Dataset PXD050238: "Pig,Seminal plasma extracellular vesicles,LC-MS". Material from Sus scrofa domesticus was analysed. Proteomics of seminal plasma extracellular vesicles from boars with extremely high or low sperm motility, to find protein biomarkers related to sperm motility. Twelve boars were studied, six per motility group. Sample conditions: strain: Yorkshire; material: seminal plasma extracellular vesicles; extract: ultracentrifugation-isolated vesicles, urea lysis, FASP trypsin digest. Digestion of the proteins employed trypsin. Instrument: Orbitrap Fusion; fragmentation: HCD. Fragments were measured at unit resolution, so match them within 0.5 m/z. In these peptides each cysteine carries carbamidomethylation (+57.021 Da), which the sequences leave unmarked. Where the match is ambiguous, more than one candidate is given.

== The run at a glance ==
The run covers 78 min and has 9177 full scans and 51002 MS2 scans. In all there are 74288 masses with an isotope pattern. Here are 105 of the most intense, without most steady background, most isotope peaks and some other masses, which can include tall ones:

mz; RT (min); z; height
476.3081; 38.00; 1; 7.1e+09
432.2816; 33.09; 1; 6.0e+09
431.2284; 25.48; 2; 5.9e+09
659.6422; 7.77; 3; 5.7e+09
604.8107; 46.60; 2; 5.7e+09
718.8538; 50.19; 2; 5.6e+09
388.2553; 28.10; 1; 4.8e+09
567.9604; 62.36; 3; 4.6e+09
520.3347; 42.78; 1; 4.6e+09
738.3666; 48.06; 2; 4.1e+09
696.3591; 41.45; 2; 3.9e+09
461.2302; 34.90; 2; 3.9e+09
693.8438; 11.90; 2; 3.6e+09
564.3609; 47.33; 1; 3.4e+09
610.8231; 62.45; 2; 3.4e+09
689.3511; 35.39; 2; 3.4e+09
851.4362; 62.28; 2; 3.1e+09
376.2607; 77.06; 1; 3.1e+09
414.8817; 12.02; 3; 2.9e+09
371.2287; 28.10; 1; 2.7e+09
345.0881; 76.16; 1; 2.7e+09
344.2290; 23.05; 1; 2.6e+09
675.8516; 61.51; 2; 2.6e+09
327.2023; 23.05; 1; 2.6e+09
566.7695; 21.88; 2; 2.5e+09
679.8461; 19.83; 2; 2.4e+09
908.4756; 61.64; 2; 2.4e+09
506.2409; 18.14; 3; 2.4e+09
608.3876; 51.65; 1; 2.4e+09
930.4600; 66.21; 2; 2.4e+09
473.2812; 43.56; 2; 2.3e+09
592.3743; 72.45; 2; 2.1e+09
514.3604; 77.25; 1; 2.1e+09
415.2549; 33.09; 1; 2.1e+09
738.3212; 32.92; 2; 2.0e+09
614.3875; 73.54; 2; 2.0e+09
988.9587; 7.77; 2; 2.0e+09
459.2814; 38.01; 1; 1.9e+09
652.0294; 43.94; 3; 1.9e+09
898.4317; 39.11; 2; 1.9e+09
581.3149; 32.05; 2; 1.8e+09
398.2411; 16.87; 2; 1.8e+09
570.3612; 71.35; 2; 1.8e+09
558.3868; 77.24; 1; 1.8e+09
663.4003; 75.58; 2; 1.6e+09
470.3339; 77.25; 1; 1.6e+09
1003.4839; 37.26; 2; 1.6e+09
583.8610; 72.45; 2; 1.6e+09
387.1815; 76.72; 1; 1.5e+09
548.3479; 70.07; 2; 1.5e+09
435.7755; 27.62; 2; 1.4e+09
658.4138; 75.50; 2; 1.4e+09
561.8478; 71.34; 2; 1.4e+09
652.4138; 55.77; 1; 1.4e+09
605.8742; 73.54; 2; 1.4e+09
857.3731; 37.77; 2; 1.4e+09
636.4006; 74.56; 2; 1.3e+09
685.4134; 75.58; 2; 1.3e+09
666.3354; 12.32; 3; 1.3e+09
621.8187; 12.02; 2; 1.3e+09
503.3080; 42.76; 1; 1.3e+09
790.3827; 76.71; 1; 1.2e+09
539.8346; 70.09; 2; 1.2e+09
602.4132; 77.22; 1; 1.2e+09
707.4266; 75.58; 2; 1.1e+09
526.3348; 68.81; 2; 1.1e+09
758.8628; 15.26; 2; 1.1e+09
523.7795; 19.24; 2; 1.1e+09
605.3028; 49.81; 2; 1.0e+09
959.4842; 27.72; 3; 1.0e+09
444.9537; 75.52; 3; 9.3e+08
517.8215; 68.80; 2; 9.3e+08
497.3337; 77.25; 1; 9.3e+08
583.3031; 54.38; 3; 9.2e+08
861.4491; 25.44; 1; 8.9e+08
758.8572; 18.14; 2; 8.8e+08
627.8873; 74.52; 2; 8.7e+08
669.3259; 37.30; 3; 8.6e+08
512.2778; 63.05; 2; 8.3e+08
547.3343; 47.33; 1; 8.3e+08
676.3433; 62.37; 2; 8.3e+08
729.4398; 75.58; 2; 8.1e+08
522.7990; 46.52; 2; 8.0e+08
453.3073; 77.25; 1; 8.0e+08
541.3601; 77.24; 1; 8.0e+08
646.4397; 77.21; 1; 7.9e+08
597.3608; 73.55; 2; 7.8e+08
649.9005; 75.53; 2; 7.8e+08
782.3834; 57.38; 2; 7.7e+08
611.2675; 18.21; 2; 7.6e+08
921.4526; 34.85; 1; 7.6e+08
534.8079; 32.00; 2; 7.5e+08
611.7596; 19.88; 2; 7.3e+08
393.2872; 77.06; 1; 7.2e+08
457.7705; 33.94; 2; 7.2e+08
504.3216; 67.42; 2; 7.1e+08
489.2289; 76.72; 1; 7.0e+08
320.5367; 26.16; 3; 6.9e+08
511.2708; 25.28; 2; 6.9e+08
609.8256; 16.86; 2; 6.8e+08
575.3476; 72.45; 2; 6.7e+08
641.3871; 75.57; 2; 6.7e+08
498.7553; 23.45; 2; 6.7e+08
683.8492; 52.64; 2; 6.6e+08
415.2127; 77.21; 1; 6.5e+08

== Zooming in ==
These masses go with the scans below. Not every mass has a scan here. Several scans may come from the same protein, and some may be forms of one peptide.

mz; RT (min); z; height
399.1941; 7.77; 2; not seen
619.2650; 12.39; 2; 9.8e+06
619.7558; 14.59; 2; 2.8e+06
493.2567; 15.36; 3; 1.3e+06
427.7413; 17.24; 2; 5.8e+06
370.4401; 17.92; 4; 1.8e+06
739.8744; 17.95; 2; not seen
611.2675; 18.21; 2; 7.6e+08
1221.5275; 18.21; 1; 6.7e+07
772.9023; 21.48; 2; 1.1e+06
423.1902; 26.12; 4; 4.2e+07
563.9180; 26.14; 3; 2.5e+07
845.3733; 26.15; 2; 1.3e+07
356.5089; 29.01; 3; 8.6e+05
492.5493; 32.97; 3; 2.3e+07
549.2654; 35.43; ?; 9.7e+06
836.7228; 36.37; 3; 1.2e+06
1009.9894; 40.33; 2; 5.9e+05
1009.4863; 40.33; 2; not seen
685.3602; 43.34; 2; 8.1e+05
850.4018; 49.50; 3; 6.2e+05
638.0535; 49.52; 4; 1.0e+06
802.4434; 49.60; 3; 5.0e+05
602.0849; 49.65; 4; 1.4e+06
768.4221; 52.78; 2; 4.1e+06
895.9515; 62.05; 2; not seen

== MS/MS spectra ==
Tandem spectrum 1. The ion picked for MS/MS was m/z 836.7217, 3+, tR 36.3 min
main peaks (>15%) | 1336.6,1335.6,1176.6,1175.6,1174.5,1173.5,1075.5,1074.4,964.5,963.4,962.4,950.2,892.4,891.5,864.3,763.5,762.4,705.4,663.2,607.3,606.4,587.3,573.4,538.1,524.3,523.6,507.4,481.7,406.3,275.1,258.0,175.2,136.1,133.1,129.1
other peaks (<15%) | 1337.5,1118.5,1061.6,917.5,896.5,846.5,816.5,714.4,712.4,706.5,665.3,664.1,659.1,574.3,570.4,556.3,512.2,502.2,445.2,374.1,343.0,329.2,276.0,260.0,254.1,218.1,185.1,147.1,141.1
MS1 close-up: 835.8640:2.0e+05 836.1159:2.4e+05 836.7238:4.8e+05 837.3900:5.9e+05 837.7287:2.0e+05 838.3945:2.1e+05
Assigned peaks:
175.2,y1
406.3,y4
507.4,y5
254.1,y5^2
606.4,y6
705.4,y7
762.4,y8
891.5,y9
962.4,y10
1061.6,y11
1118.5,y12
1175.6,y13
1335.6,y14
275.1,b5^2
663.2,b6
864.3,b9
1074.4,b11
1173.5,b12
587.3,b12^2
185.1,b2-H2O
607.3,y6 isotope
763.5,y8 isotope
892.4,y9 isotope
963.4,y10 isotope
1075.5,b11 isotope
1176.6,y13 isotope
1336.6,y14 isotope
Match: DSCKGDSGGPLVCGGVAEGVVTSGSR, 99%
Source protein: Complement factor D (CFD, P51779)

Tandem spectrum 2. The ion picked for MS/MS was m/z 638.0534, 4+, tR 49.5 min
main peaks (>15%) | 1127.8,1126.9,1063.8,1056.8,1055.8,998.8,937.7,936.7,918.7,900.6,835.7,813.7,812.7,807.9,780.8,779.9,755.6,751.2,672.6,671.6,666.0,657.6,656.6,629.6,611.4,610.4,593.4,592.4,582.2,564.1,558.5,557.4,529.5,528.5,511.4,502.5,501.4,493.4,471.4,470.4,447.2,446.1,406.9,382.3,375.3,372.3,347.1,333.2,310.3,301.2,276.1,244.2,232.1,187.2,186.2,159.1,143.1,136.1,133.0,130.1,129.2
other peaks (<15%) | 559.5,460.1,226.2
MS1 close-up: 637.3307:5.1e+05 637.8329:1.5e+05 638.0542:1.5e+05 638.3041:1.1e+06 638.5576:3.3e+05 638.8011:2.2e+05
Assigned peaks:
333.2,y3
470.4,y4
557.4,y5
656.6,y6
755.6,y7
812.7,y8
998.8,y9
1055.8,y10
528.5,y10^2
1126.9,y11
564.1,y11^2
751.2,y14^2
501.4,y14^3
382.3,b3
511.4,b4
610.4,b5
835.7,b8
936.7,b9
493.4,b4-H2O
592.4,b5-H2O
918.7,b9-H2O
807.9,y15^2 or y23^3
159.1,imm W
558.5,y5 isotope
611.4,b5 isotope
657.6,y6 isotope
813.7,y8 isotope
937.7,b9 isotope
1056.8,y10 isotope
1127.8,y11 isotope
Match: EDHEVPAGTLCDVAGWGVVSHTGR, 99%
Source protein: Complement factor D (CFD, P51779)

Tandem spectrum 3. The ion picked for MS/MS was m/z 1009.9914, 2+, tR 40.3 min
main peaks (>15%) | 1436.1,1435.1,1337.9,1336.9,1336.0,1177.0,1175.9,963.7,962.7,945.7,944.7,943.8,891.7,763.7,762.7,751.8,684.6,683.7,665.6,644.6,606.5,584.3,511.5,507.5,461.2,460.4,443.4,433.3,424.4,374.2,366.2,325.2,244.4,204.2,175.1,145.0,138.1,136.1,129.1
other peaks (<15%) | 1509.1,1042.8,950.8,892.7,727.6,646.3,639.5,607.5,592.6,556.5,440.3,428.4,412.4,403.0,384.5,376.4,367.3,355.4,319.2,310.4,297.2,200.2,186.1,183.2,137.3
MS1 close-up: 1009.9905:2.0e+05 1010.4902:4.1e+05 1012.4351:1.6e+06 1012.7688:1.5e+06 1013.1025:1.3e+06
Assigned peaks:
507.5,y5
606.5,y6
762.7,y8
891.7,y9
962.7,y10
1175.9,y13
1336.0,y14
1435.1,y15
374.2,b5
683.7,b8
244.4,y2-H2O
665.6,b8-H2O
443.4,a6
556.5,a7
607.5,y6 isotope
763.7,y8 isotope
892.7,y9 isotope
963.7,y10 isotope
1336.9,y14 isotope
Match: GDSGGPLVCGGVAEGVVTSGSR as its M+1 isotope, 99%
Source protein: Complement factor D (CFD, P51779)

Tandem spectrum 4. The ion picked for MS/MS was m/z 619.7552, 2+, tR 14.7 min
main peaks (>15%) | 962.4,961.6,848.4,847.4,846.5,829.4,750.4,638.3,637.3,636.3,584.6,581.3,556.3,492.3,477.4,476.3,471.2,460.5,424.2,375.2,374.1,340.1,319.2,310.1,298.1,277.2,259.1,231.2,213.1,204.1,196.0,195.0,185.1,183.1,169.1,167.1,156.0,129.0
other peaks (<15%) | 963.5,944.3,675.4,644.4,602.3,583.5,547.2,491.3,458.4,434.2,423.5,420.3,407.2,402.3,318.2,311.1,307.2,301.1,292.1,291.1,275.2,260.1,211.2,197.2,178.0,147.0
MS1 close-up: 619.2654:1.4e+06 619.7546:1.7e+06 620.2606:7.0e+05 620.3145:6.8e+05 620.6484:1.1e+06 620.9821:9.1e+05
Assigned peaks:
147.0,y1
204.1,y2
319.2,y3
420.3,y4
637.3,y6
750.4,y7
847.4,y8
424.2,y8^2
962.4,y9
277.2,b2
602.3,b5
402.3,y4-H2O
829.4,y8-H2O
259.1,b2-H2O
374.1,b3-H2O
471.2,b4-H2O
375.2,b3-H2O isotope
638.3,y6 isotope
848.4,y8 isotope
963.5,y9 isotope
Match: EM[Oxidation]DPICGTN[Deamidated]GK, 90%
Source protein: Sperm-associated acrosin inhibitor (P26461)

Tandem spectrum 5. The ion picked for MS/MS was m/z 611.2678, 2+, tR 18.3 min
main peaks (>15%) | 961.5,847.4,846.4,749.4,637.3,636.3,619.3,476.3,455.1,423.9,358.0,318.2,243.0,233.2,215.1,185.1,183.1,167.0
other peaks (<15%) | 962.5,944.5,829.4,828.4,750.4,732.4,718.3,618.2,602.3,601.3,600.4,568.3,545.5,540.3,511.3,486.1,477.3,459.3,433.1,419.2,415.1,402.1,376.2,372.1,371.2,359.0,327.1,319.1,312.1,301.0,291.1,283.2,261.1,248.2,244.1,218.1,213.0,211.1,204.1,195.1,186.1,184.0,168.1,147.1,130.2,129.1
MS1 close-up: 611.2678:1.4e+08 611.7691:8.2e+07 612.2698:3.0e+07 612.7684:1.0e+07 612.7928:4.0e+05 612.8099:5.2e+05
Against scan 4, the neutral mass is about 16.97 Da lighter. Shared peaks include that scan's y1, y2 and y8^2.
Assigned peaks:
147.1,y1
204.1,y2
318.2,y3
419.2,y4
476.3,y5
636.3,y6
749.4,y7
846.4,y8
423.9,y8^2
961.5,y9
261.1,b2
376.2,b3
129.1,y1-H2O
459.3,y5-NH3
618.2,y6-H2O
619.3,y6-NH3
732.4,y7-NH3
828.4,y8-H2O
829.4,y8-NH3
944.5,y9-NH3
243.0,b2-H2O
358.0,b3-H2O
455.1,b4-H2O
568.3,b5-H2O
233.2,a2
718.3,a6
359.0,b3-H2O isotope
477.3,y5 isotope
637.3,y6 isotope
750.4,y7 isotope
847.4,y8 isotope
962.5,y9 isotope
Match: EMDPICGTNGK, 99%
Source protein: Sperm-associated acrosin inhibitor (P26461)

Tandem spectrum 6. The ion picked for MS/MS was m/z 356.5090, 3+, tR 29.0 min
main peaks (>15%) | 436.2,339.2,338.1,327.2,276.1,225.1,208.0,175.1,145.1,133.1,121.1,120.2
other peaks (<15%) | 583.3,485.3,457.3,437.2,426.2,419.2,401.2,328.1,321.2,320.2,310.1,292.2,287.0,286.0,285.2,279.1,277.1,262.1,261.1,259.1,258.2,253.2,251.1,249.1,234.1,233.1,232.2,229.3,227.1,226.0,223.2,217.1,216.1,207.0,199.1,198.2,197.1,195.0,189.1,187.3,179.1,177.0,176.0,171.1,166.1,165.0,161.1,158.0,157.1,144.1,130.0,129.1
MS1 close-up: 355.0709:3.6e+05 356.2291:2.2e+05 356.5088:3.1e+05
Assigned peaks:
175.1,y1
276.1,y2
436.2,y3
583.3,y4
225.1,b2
338.1,b3
485.3,b4
158.0,y1-NH3
258.2,y2-H2O
419.2,y3-NH3
207.0,b2-H2O
208.0,b2-NH3
320.2,b3-H2O
197.1,a2
120.2,imm F
437.2,y3 isotope
Match: SHLFFCTR, 99%
Source protein: Sperm-associated acrosin inhibitor (P26461)

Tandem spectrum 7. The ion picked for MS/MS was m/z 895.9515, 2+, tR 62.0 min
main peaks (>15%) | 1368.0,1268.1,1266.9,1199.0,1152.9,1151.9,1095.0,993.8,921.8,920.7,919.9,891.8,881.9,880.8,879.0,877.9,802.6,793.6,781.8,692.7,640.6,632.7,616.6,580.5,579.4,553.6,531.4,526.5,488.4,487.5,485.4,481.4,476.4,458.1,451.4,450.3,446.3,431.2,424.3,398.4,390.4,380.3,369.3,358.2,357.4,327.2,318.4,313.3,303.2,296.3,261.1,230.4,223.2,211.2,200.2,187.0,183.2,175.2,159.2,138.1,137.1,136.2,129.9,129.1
Assigned peaks:
175.2,y1
303.2,y2
450.3,y3
579.4,y4
692.7,y5
793.6,y6
880.8,y7
993.8,y8
1095.0,y9
1151.9,y10
1266.9,y11
1368.0,y12
296.3,b3
424.3,b4
640.6,b6
451.4,y3 isotope
881.9,y7 isotope
1152.9,y10 isotope
1268.1,y11 isotope
Match: [Gln->pyro-Glu]-QLAQTDGTLSTLEFQR, 99%
Source protein: Charged multivesicular body protein 4A (CHMP4A, A0A8D0NNW3)

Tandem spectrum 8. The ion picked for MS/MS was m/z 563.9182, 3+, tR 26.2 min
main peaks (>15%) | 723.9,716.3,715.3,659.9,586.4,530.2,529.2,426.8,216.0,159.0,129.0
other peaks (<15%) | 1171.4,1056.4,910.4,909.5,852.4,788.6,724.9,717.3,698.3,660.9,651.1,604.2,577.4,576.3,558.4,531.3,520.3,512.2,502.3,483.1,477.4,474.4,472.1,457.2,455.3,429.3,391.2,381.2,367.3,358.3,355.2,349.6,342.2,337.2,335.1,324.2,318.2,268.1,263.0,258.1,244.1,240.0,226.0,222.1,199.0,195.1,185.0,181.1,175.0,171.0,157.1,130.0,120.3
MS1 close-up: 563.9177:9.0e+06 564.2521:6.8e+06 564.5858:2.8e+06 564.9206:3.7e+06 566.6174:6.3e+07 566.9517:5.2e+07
Assigned peaks:
175.0,y1
335.1,y2
472.1,y3
529.2,y4
715.3,y5
358.3,y5^2
852.4,y6
426.8,y6^2
909.5,y7
455.3,y7^2
1056.4,y8
1171.4,y9
586.4,y9^2
659.9,y10^2
723.9,y11^2
788.6,y12^2
244.1,b2
157.1,y1-H2O
512.2,y4-NH3
698.3,y5-NH3
226.0,b2-H2O
355.2,b3-NH3
216.0,a2
159.0,imm W
530.2,y4 isotope
716.3,y5 isotope
910.4,y7 isotope
Match: NEKFDFGHWGHCR, 99%
Source protein: Sperm-associated acrosin inhibitor (P26461)

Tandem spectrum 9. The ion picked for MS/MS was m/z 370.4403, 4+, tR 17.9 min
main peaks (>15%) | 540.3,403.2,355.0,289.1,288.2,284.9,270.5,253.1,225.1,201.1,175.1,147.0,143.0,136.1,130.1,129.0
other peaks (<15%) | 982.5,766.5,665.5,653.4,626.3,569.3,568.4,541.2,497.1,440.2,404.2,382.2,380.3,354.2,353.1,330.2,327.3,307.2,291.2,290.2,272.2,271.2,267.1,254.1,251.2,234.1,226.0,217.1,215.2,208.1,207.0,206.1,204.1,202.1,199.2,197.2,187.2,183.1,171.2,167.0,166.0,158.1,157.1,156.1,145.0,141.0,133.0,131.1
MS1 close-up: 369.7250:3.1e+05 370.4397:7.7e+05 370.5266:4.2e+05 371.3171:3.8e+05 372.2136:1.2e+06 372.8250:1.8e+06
Assigned peaks:
175.1,y1
288.2,y2
403.2,y3
540.3,y4
270.5,y4^2
653.4,y5
327.3,y5^2
766.5,y6
982.5,y8
145.0,b2
497.1,b6
157.1,y1-H2O
271.2,y2-NH3
404.2,y3 isotope
541.2,y4 isotope
Match: SGGASHSELIHN[Deamidated]LR, 98%
Source protein: Protein-L-isoaspartate(D-aspartate) O-methyltransferase (PCMT1, P80895)

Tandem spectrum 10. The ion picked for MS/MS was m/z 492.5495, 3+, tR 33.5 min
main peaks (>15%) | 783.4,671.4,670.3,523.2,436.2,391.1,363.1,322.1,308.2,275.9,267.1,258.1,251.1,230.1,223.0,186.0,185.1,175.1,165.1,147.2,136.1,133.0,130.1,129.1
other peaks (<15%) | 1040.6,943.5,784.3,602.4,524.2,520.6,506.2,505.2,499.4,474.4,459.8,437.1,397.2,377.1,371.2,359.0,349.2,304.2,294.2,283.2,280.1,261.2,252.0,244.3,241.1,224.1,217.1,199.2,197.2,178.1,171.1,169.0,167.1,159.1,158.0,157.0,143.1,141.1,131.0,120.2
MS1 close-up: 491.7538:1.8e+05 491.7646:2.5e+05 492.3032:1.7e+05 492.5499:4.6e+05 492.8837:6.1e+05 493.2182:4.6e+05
Assigned peaks:
147.2,y1
363.1,y3
523.2,y4
670.3,y5
783.4,y6
943.5,y7
1040.6,y8
251.1,b2
322.1,b3
436.2,b4
129.1,y1-H2O
506.2,y4-NH3
223.0,a2
294.2,a3
505.2,y4-H2O or a5
136.1,imm Y
437.1,b4 isotope
524.2,y4 isotope
671.4,y5 isotope
784.3,y6 isotope
Match: SYANPCIFCSEK, 99%
Source protein: Sperm-associated acrosin inhibitor (P26461)

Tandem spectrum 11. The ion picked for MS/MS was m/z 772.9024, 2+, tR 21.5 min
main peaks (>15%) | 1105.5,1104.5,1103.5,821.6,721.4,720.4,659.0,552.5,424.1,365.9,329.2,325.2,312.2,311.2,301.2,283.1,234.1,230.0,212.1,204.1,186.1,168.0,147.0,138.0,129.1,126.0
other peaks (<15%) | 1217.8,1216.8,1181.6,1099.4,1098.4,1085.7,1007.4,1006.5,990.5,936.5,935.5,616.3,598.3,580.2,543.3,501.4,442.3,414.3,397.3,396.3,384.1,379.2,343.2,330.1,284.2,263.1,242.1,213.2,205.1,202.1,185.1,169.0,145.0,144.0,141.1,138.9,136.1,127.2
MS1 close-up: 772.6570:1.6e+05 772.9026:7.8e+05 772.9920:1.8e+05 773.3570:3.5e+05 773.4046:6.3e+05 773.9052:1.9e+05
Assigned peaks:
147.0,y1
234.1,y2
720.4,y8
935.5,y10
1006.5,y11
1103.5,y12
552.5,y12^2
1216.8,y13
129.1,b2
230.0,b3
329.2,b4
442.3,b5
212.1,b3-H2O
311.2,b4-H2O
202.1,a3
301.2,a4
414.3,a5
721.4,y8 isotope
936.5,y10 isotope
1007.4,y11 isotope
1104.5,y12 isotope
1217.8,y13 isotope
Match: GATVLPANTPGSTGSSK, 99%
Source protein: Oxysterol-binding protein (A0A480XTE8)

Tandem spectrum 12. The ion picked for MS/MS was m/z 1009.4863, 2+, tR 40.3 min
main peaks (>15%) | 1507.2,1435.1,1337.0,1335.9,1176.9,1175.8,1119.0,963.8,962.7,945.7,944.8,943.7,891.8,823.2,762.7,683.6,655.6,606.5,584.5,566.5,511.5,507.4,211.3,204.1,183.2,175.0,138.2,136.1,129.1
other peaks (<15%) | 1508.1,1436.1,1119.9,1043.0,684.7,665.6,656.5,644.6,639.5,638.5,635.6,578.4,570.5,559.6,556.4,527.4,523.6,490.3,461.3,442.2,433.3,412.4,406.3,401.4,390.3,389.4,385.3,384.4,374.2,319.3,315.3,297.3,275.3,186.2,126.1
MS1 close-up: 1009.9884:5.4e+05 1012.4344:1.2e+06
Against scan 1, the neutral mass is about 490.19 Da lighter. Shared peaks include scan 1's y5, y6, y8, y9, y10, y12, y13 and y14. Moved by the same mass: that scan's b9 to 374.2 (b5 here), b11 to 584.5 (b7 here), b12 to 683.6 (b8 here).
Assigned peaks:
319.3,y3
406.3,y4
507.4,y5
606.5,y6
762.7,y8
891.8,y9
962.7,y10
1119.0,y12
1175.8,y13
1335.9,y14
1435.1,y15
823.2,y17^2
374.2,b5
584.5,b7
683.6,b8
389.4,y4-NH3
566.5,b7-H2O
665.6,b8-H2O
556.4,a7
655.6,a8
684.7,b8 isotope
963.8,y10 isotope
1119.9,y12 isotope
1176.9,y13 isotope
1337.0,y14 isotope
1436.1,y15 isotope
Match: GDSGGPLVCGGVAEGVVTSGSR, 99%
Source protein: Complement factor D (CFD, P51779)

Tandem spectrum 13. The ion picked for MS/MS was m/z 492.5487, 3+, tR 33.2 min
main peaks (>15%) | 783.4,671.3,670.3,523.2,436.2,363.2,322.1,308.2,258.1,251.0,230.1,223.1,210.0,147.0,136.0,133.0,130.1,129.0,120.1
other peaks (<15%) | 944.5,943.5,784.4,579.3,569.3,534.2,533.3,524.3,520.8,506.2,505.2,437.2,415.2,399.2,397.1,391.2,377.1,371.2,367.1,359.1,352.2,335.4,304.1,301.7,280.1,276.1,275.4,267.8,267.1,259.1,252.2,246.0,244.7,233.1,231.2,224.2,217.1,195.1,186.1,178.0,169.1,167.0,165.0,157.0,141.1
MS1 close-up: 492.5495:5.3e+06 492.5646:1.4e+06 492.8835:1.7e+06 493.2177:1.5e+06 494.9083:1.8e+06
Same precursor as scan 10 and at about the same time. Shared peaks include that scan's b3, b4, y1, y3, y4, y5, y6 and y7.
Assigned peaks:
147.0,y1
276.1,y2
363.2,y3
523.2,y4
670.3,y5
783.4,y6
943.5,y7
520.8,y8^2
251.0,b2
322.1,b3
436.2,b4
533.3,b5
267.1,b5^2
129.0,y1-H2O
506.2,y4-NH3
233.1,b2-H2O
304.1,b3-H2O
223.1,a2
120.1,imm F
136.0,imm Y
437.2,b4 isotope
524.3,y4 isotope
671.3,y5 isotope
784.4,y6 isotope
944.5,y7 isotope
Match: SYANPCIFCSEK, 99%
Source protein: Sperm-associated acrosin inhibitor (P26461)

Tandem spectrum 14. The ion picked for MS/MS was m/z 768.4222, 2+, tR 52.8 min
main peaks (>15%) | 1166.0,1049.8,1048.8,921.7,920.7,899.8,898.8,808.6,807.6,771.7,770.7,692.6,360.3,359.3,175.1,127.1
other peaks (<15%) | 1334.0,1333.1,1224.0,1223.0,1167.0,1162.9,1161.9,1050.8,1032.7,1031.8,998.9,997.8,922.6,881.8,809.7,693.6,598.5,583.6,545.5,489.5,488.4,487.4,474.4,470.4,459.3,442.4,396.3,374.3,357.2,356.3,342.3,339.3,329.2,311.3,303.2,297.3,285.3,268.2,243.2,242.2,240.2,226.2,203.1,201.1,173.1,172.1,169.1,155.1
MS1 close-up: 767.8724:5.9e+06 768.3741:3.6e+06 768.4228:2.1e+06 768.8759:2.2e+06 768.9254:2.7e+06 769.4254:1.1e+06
Assigned peaks:
175.1,y1
303.2,y2
489.5,y3
770.7,y6
898.8,y7
997.8,y8
1166.0,y10
583.6,y10^2
1223.0,y11
201.1,b2
285.3,y2-H2O
881.8,y7-NH3
1334.0,a13
771.7,y6 isotope
899.8,y7 isotope
998.9,y8 isotope
1167.0,y10 isotope
1224.0,y11 isotope
Match: AELGPAVQPLAWQR, 99%
Source protein: Complement factor D (CFD, P51779)

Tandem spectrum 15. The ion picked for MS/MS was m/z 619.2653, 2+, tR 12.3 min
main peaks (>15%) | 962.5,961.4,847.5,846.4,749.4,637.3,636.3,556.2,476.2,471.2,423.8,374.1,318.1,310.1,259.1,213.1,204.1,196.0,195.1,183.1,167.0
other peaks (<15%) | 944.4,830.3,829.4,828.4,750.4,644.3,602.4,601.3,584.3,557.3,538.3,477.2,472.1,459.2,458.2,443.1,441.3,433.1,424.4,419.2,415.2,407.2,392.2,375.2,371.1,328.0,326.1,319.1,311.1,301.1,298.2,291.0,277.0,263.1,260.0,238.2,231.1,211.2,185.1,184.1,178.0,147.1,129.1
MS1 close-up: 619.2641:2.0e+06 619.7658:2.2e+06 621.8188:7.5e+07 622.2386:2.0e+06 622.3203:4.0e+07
Compared with scan 4, this peptide measures about 0.98 Da lighter. Recurring here: that scan's b2, y1, y2 and y8^2.
Assigned peaks:
147.1,y1
204.1,y2
318.1,y3
419.2,y4
476.2,y5
636.3,y6
749.4,y7
846.4,y8
423.8,y8^2
961.4,y9
277.0,b2
392.2,b3
129.1,y1-H2O
301.1,y3-NH3
458.2,y5-H2O
828.4,y8-H2O
829.4,y8-NH3
944.4,y9-NH3
259.1,b2-H2O
374.1,b3-H2O
471.2,b4-H2O
584.3,b5-H2O
472.1,b4-H2O isotope
477.2,y5 isotope
637.3,y6 isotope
750.4,y7 isotope
830.3,y8-NH3 isotope
847.5,y8 isotope
962.5,y9 isotope
Match: EM[Oxidation]DPICGTNGK, 99%
Source protein: Sperm-associated acrosin inhibitor (P26461)

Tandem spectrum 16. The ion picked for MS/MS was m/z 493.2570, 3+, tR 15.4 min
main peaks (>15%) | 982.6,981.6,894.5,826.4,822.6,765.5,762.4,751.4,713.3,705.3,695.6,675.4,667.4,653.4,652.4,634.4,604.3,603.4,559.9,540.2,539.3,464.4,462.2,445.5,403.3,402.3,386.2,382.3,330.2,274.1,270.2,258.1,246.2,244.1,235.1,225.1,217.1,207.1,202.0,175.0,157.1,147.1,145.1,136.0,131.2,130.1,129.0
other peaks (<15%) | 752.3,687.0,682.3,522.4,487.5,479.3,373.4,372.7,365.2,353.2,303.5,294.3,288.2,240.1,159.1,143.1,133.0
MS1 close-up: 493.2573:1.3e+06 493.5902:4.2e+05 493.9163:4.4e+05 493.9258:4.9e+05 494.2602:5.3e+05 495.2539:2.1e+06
Against scan 9, this peptide measures about 0.98 Da lighter. Recurring here: scan 9's b2, y1 and y2.
Assigned peaks:
175.0,y1
288.2,y2
402.3,y3
539.3,y4
652.4,y5
765.5,y6
894.5,y7
981.6,y8
559.9,y9^2
603.4,y10^2
667.4,y12^2
145.1,b2
202.0,b3
713.3,b8
826.4,b9
157.1,y1-H2O
634.4,y5-H2O
270.2,y2-H2O or y4^2
487.5,parent-H2O^3
403.3,y3 isotope
540.2,y4 isotope
653.4,y5 isotope
982.6,y8 isotope
Match: SGGASHSELIHNLR, 99%
Source protein: Protein-L-isoaspartate(D-aspartate) O-methyltransferase (PCMT1, P80895)

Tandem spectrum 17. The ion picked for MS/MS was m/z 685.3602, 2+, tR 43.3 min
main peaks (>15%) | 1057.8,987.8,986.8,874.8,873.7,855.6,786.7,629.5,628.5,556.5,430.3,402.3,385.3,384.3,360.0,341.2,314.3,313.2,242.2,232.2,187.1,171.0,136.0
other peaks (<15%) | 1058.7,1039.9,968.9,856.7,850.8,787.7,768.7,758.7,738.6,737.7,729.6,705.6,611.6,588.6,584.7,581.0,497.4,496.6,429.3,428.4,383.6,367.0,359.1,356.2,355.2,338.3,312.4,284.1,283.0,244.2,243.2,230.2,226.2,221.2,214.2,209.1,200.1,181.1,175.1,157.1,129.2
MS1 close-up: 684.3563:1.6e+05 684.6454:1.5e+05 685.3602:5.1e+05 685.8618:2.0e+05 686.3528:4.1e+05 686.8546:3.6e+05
Assigned peaks:
175.1,y1
232.2,y2
402.3,y4
628.5,y6
729.6,y7
786.7,y8
873.7,y9
986.8,y10
1057.8,y11
171.0,b2
242.2,b3
313.2,b4
384.3,b5
497.4,b6
157.1,y1-H2O
611.6,y6-NH3
214.2,a3 or y2-H2O
385.3,b5 isotope
629.5,y6 isotope
787.7,y8 isotope
874.8,y9 isotope
987.8,y10 isotope
1058.7,y11 isotope
Match: [Acetyl]-AGAAALSGTPEGLGR, 99%
Source protein: Tripartite motif containing 14 (TRIM14, A0A5G2RJE9)

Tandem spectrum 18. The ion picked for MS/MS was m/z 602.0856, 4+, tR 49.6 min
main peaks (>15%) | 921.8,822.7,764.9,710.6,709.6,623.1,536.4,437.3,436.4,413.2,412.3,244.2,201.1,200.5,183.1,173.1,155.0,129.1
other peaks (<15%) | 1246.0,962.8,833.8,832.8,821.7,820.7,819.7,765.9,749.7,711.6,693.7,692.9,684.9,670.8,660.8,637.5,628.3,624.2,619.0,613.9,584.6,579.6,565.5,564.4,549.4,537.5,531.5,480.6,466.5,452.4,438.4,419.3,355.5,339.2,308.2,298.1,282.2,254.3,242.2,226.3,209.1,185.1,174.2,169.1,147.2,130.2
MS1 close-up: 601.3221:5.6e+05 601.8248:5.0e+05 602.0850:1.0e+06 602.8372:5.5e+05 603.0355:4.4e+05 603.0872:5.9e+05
Assigned peaks:
147.2,y1
244.2,y2
412.3,y4
709.6,y7
355.5,y7^2
822.7,y8
623.1,y12^2
764.9,y15^2
628.3,y18^3
660.8,y19^3
692.9,y20^3
201.1,b2
637.5,b6
129.1,y1-H2O
226.3,y2-H2O
183.1,b2-H2O
173.1,a2
710.6,y7 isotope
Match: AEEPPIKLPSVPSTHLPAEPAPK, 99%
Source protein: Charged multivesicular body protein 4A (CHMP4A, A0A8D0NNW3)

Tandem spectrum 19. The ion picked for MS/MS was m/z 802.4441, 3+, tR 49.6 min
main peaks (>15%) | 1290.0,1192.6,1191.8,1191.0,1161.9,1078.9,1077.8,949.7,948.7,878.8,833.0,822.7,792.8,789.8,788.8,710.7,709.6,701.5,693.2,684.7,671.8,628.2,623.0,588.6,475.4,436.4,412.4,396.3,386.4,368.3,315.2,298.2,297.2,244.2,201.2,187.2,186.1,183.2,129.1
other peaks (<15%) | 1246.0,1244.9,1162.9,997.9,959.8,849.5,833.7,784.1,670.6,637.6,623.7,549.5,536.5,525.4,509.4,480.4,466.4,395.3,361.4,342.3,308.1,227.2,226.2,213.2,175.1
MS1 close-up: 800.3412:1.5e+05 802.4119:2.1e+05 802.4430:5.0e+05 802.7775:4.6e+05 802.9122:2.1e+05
The same neutral mass as scan 18, at another charge and at about the same time. Shared peaks include scan 18's b2, b6, y2, y4, y7, y8, y12^2 and y20^3.
Assigned peaks:
244.2,y2
315.2,y3
412.4,y4
709.6,y7
822.7,y8
959.8,y9
480.4,y9^2
1244.9,y12
623.0,y12^2
693.2,y20^3
201.2,b2
637.6,b6
878.8,b8
1161.9,b11
792.8,b15^2
849.5,b16^2
997.9,b19^2
226.2,y2-H2O
227.2,y2-NH3
297.2,y3-H2O
395.3,y4-NH3
183.2,b2-H2O
710.7,y7 isotope
1162.9,b11 isotope
1246.0,y12 isotope
Match: AEEPPIKLPSVPSTHLPAEPAPK, 90%
Source protein: Charged multivesicular body protein 4A (CHMP4A, A0A8D0NNW3)

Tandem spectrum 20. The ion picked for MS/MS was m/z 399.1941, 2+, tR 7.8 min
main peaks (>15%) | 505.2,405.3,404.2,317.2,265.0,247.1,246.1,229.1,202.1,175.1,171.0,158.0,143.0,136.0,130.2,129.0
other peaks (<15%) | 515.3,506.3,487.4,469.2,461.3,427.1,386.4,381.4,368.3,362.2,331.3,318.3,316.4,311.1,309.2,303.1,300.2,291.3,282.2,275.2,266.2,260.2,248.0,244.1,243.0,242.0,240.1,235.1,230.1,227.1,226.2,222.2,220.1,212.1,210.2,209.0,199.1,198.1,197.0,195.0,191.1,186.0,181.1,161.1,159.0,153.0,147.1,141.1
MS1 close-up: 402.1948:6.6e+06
Assigned peaks:
175.1,y1
246.1,y2
317.2,y3
404.2,y4
505.2,y5
229.1,y2-NH3
265.0,a2
136.0,imm Y
405.3,y4 isotope
506.3,y5 isotope
Match: EYTSAAR, 99%
Source protein: Sperm-associated acrosin inhibitor (P26461)

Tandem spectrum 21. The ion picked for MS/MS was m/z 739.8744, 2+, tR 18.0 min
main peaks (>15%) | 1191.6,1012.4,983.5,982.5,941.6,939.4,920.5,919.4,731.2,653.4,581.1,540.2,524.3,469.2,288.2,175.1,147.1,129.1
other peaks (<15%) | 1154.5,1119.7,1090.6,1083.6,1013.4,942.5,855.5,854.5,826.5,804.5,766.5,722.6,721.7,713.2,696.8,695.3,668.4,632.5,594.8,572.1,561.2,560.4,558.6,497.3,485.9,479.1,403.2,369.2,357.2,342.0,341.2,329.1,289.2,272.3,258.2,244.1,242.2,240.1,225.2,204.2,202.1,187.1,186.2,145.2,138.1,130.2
The same neutral mass as scan 9, at another charge and at about the same time. Shared peaks include that scan's b6, y1, y2, y3, y4, y5, y6 and y8.
Assigned peaks:
175.1,y1
288.2,y2
403.2,y3
540.2,y4
653.4,y5
766.5,y6
982.5,y8
1119.7,y9
560.4,y9^2
145.2,b2
202.1,b3
497.3,b6
713.2,b8
357.2,b8^2
826.5,b9
939.4,b10
1191.6,b12
695.3,b8-H2O
469.2,a6
731.2,parent-H2O^2
983.5,y8 isotope
Match: SGGASHSELIHN[Deamidated]LR, 98%
Source protein: Protein-L-isoaspartate(D-aspartate) O-methyltransferase (PCMT1, P80895)

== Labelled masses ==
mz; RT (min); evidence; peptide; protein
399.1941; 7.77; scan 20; EYTSAAR; Sperm-associated acrosin inhibitor (P26461)
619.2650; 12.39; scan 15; EM[Oxidation]DPICGTNGK; Sperm-associated acrosin inhibitor (P26461)
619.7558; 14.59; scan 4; EM[Oxidation]DPICGTN[Deamidated]GK; Sperm-associated acrosin inhibitor (P26461)
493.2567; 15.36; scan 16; SGGASHSELIHNLR; PCMT1
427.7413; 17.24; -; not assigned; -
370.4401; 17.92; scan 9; SGGASHSELIHN[Deamidated]LR; PCMT1
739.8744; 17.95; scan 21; SGGASHSELIHN[Deamidated]LR; PCMT1
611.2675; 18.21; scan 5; EMDPICGTNGK; Sperm-associated acrosin inhibitor (P26461)
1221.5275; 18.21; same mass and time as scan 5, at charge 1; EMDPICGTNGK; Sperm-associated acrosin inhibitor (P26461)
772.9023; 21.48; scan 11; GATVLPANTPGSTGSSK; Oxysterol-binding protein (A0A480XTE8)
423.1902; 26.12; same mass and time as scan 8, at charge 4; NEKFDFGHWGHCR; Sperm-associated acrosin inhibitor (P26461)
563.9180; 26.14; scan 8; NEKFDFGHWGHCR; Sperm-associated acrosin inhibitor (P26461)
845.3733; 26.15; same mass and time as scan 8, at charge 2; NEKFDFGHWGHCR; Sperm-associated acrosin inhibitor (P26461)
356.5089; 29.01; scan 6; SHLFFCTR; Sperm-associated acrosin inhibitor (P26461)
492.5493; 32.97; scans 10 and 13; SYANPCIFCSEK; Sperm-associated acrosin inhibitor (P26461)
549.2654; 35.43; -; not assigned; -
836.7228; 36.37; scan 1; DSCKGDSGGPLVCGGVAEGVVTSGSR; CFD
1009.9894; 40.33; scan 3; GDSGGPLVCGGVAEGVVTSGSR as its M+1 isotope; CFD
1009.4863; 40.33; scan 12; GDSGGPLVCGGVAEGVVTSGSR; CFD
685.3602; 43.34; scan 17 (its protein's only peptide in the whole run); [Acetyl]-AGAAALSGTPEGLGR; TRIM14 (rests on one peptide)
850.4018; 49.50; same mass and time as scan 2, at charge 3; EDHEVPAGTLCDVAGWGVVSHTGR; CFD
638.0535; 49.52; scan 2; EDHEVPAGTLCDVAGWGVVSHTGR; CFD
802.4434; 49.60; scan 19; AEEPPIKLPSVPSTHLPAEPAPK; CHMP4A
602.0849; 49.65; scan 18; AEEPPIKLPSVPSTHLPAEPAPK; CHMP4A
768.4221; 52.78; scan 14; AELGPAVQPLAWQR; CFD
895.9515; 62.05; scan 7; [Gln->pyro-Glu]-QLAQTDGTLSTLEFQR; CHMP4A

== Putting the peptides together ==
- Scans 1, 2, 3, 12 and 14: 4 peptides of Complement factor D (CFD, P51779). These scans cover residues 125-162 and 203-228 of its 259 residues.
- Scans 4, 5, 6, 8, 10, 13, 15 and 20: 5 peptides of Sperm-associated acrosin inhibitor (P26461). These scans cover residues 43-73 and 77-96 of its 97 residues.
- Scans 7, 18 and 19: 2 peptides of Charged multivesicular body protein 4A (CHMP4A, A0A8D0NNW3). These scans cover residues 75-90 and 184-206 of its 222 residues.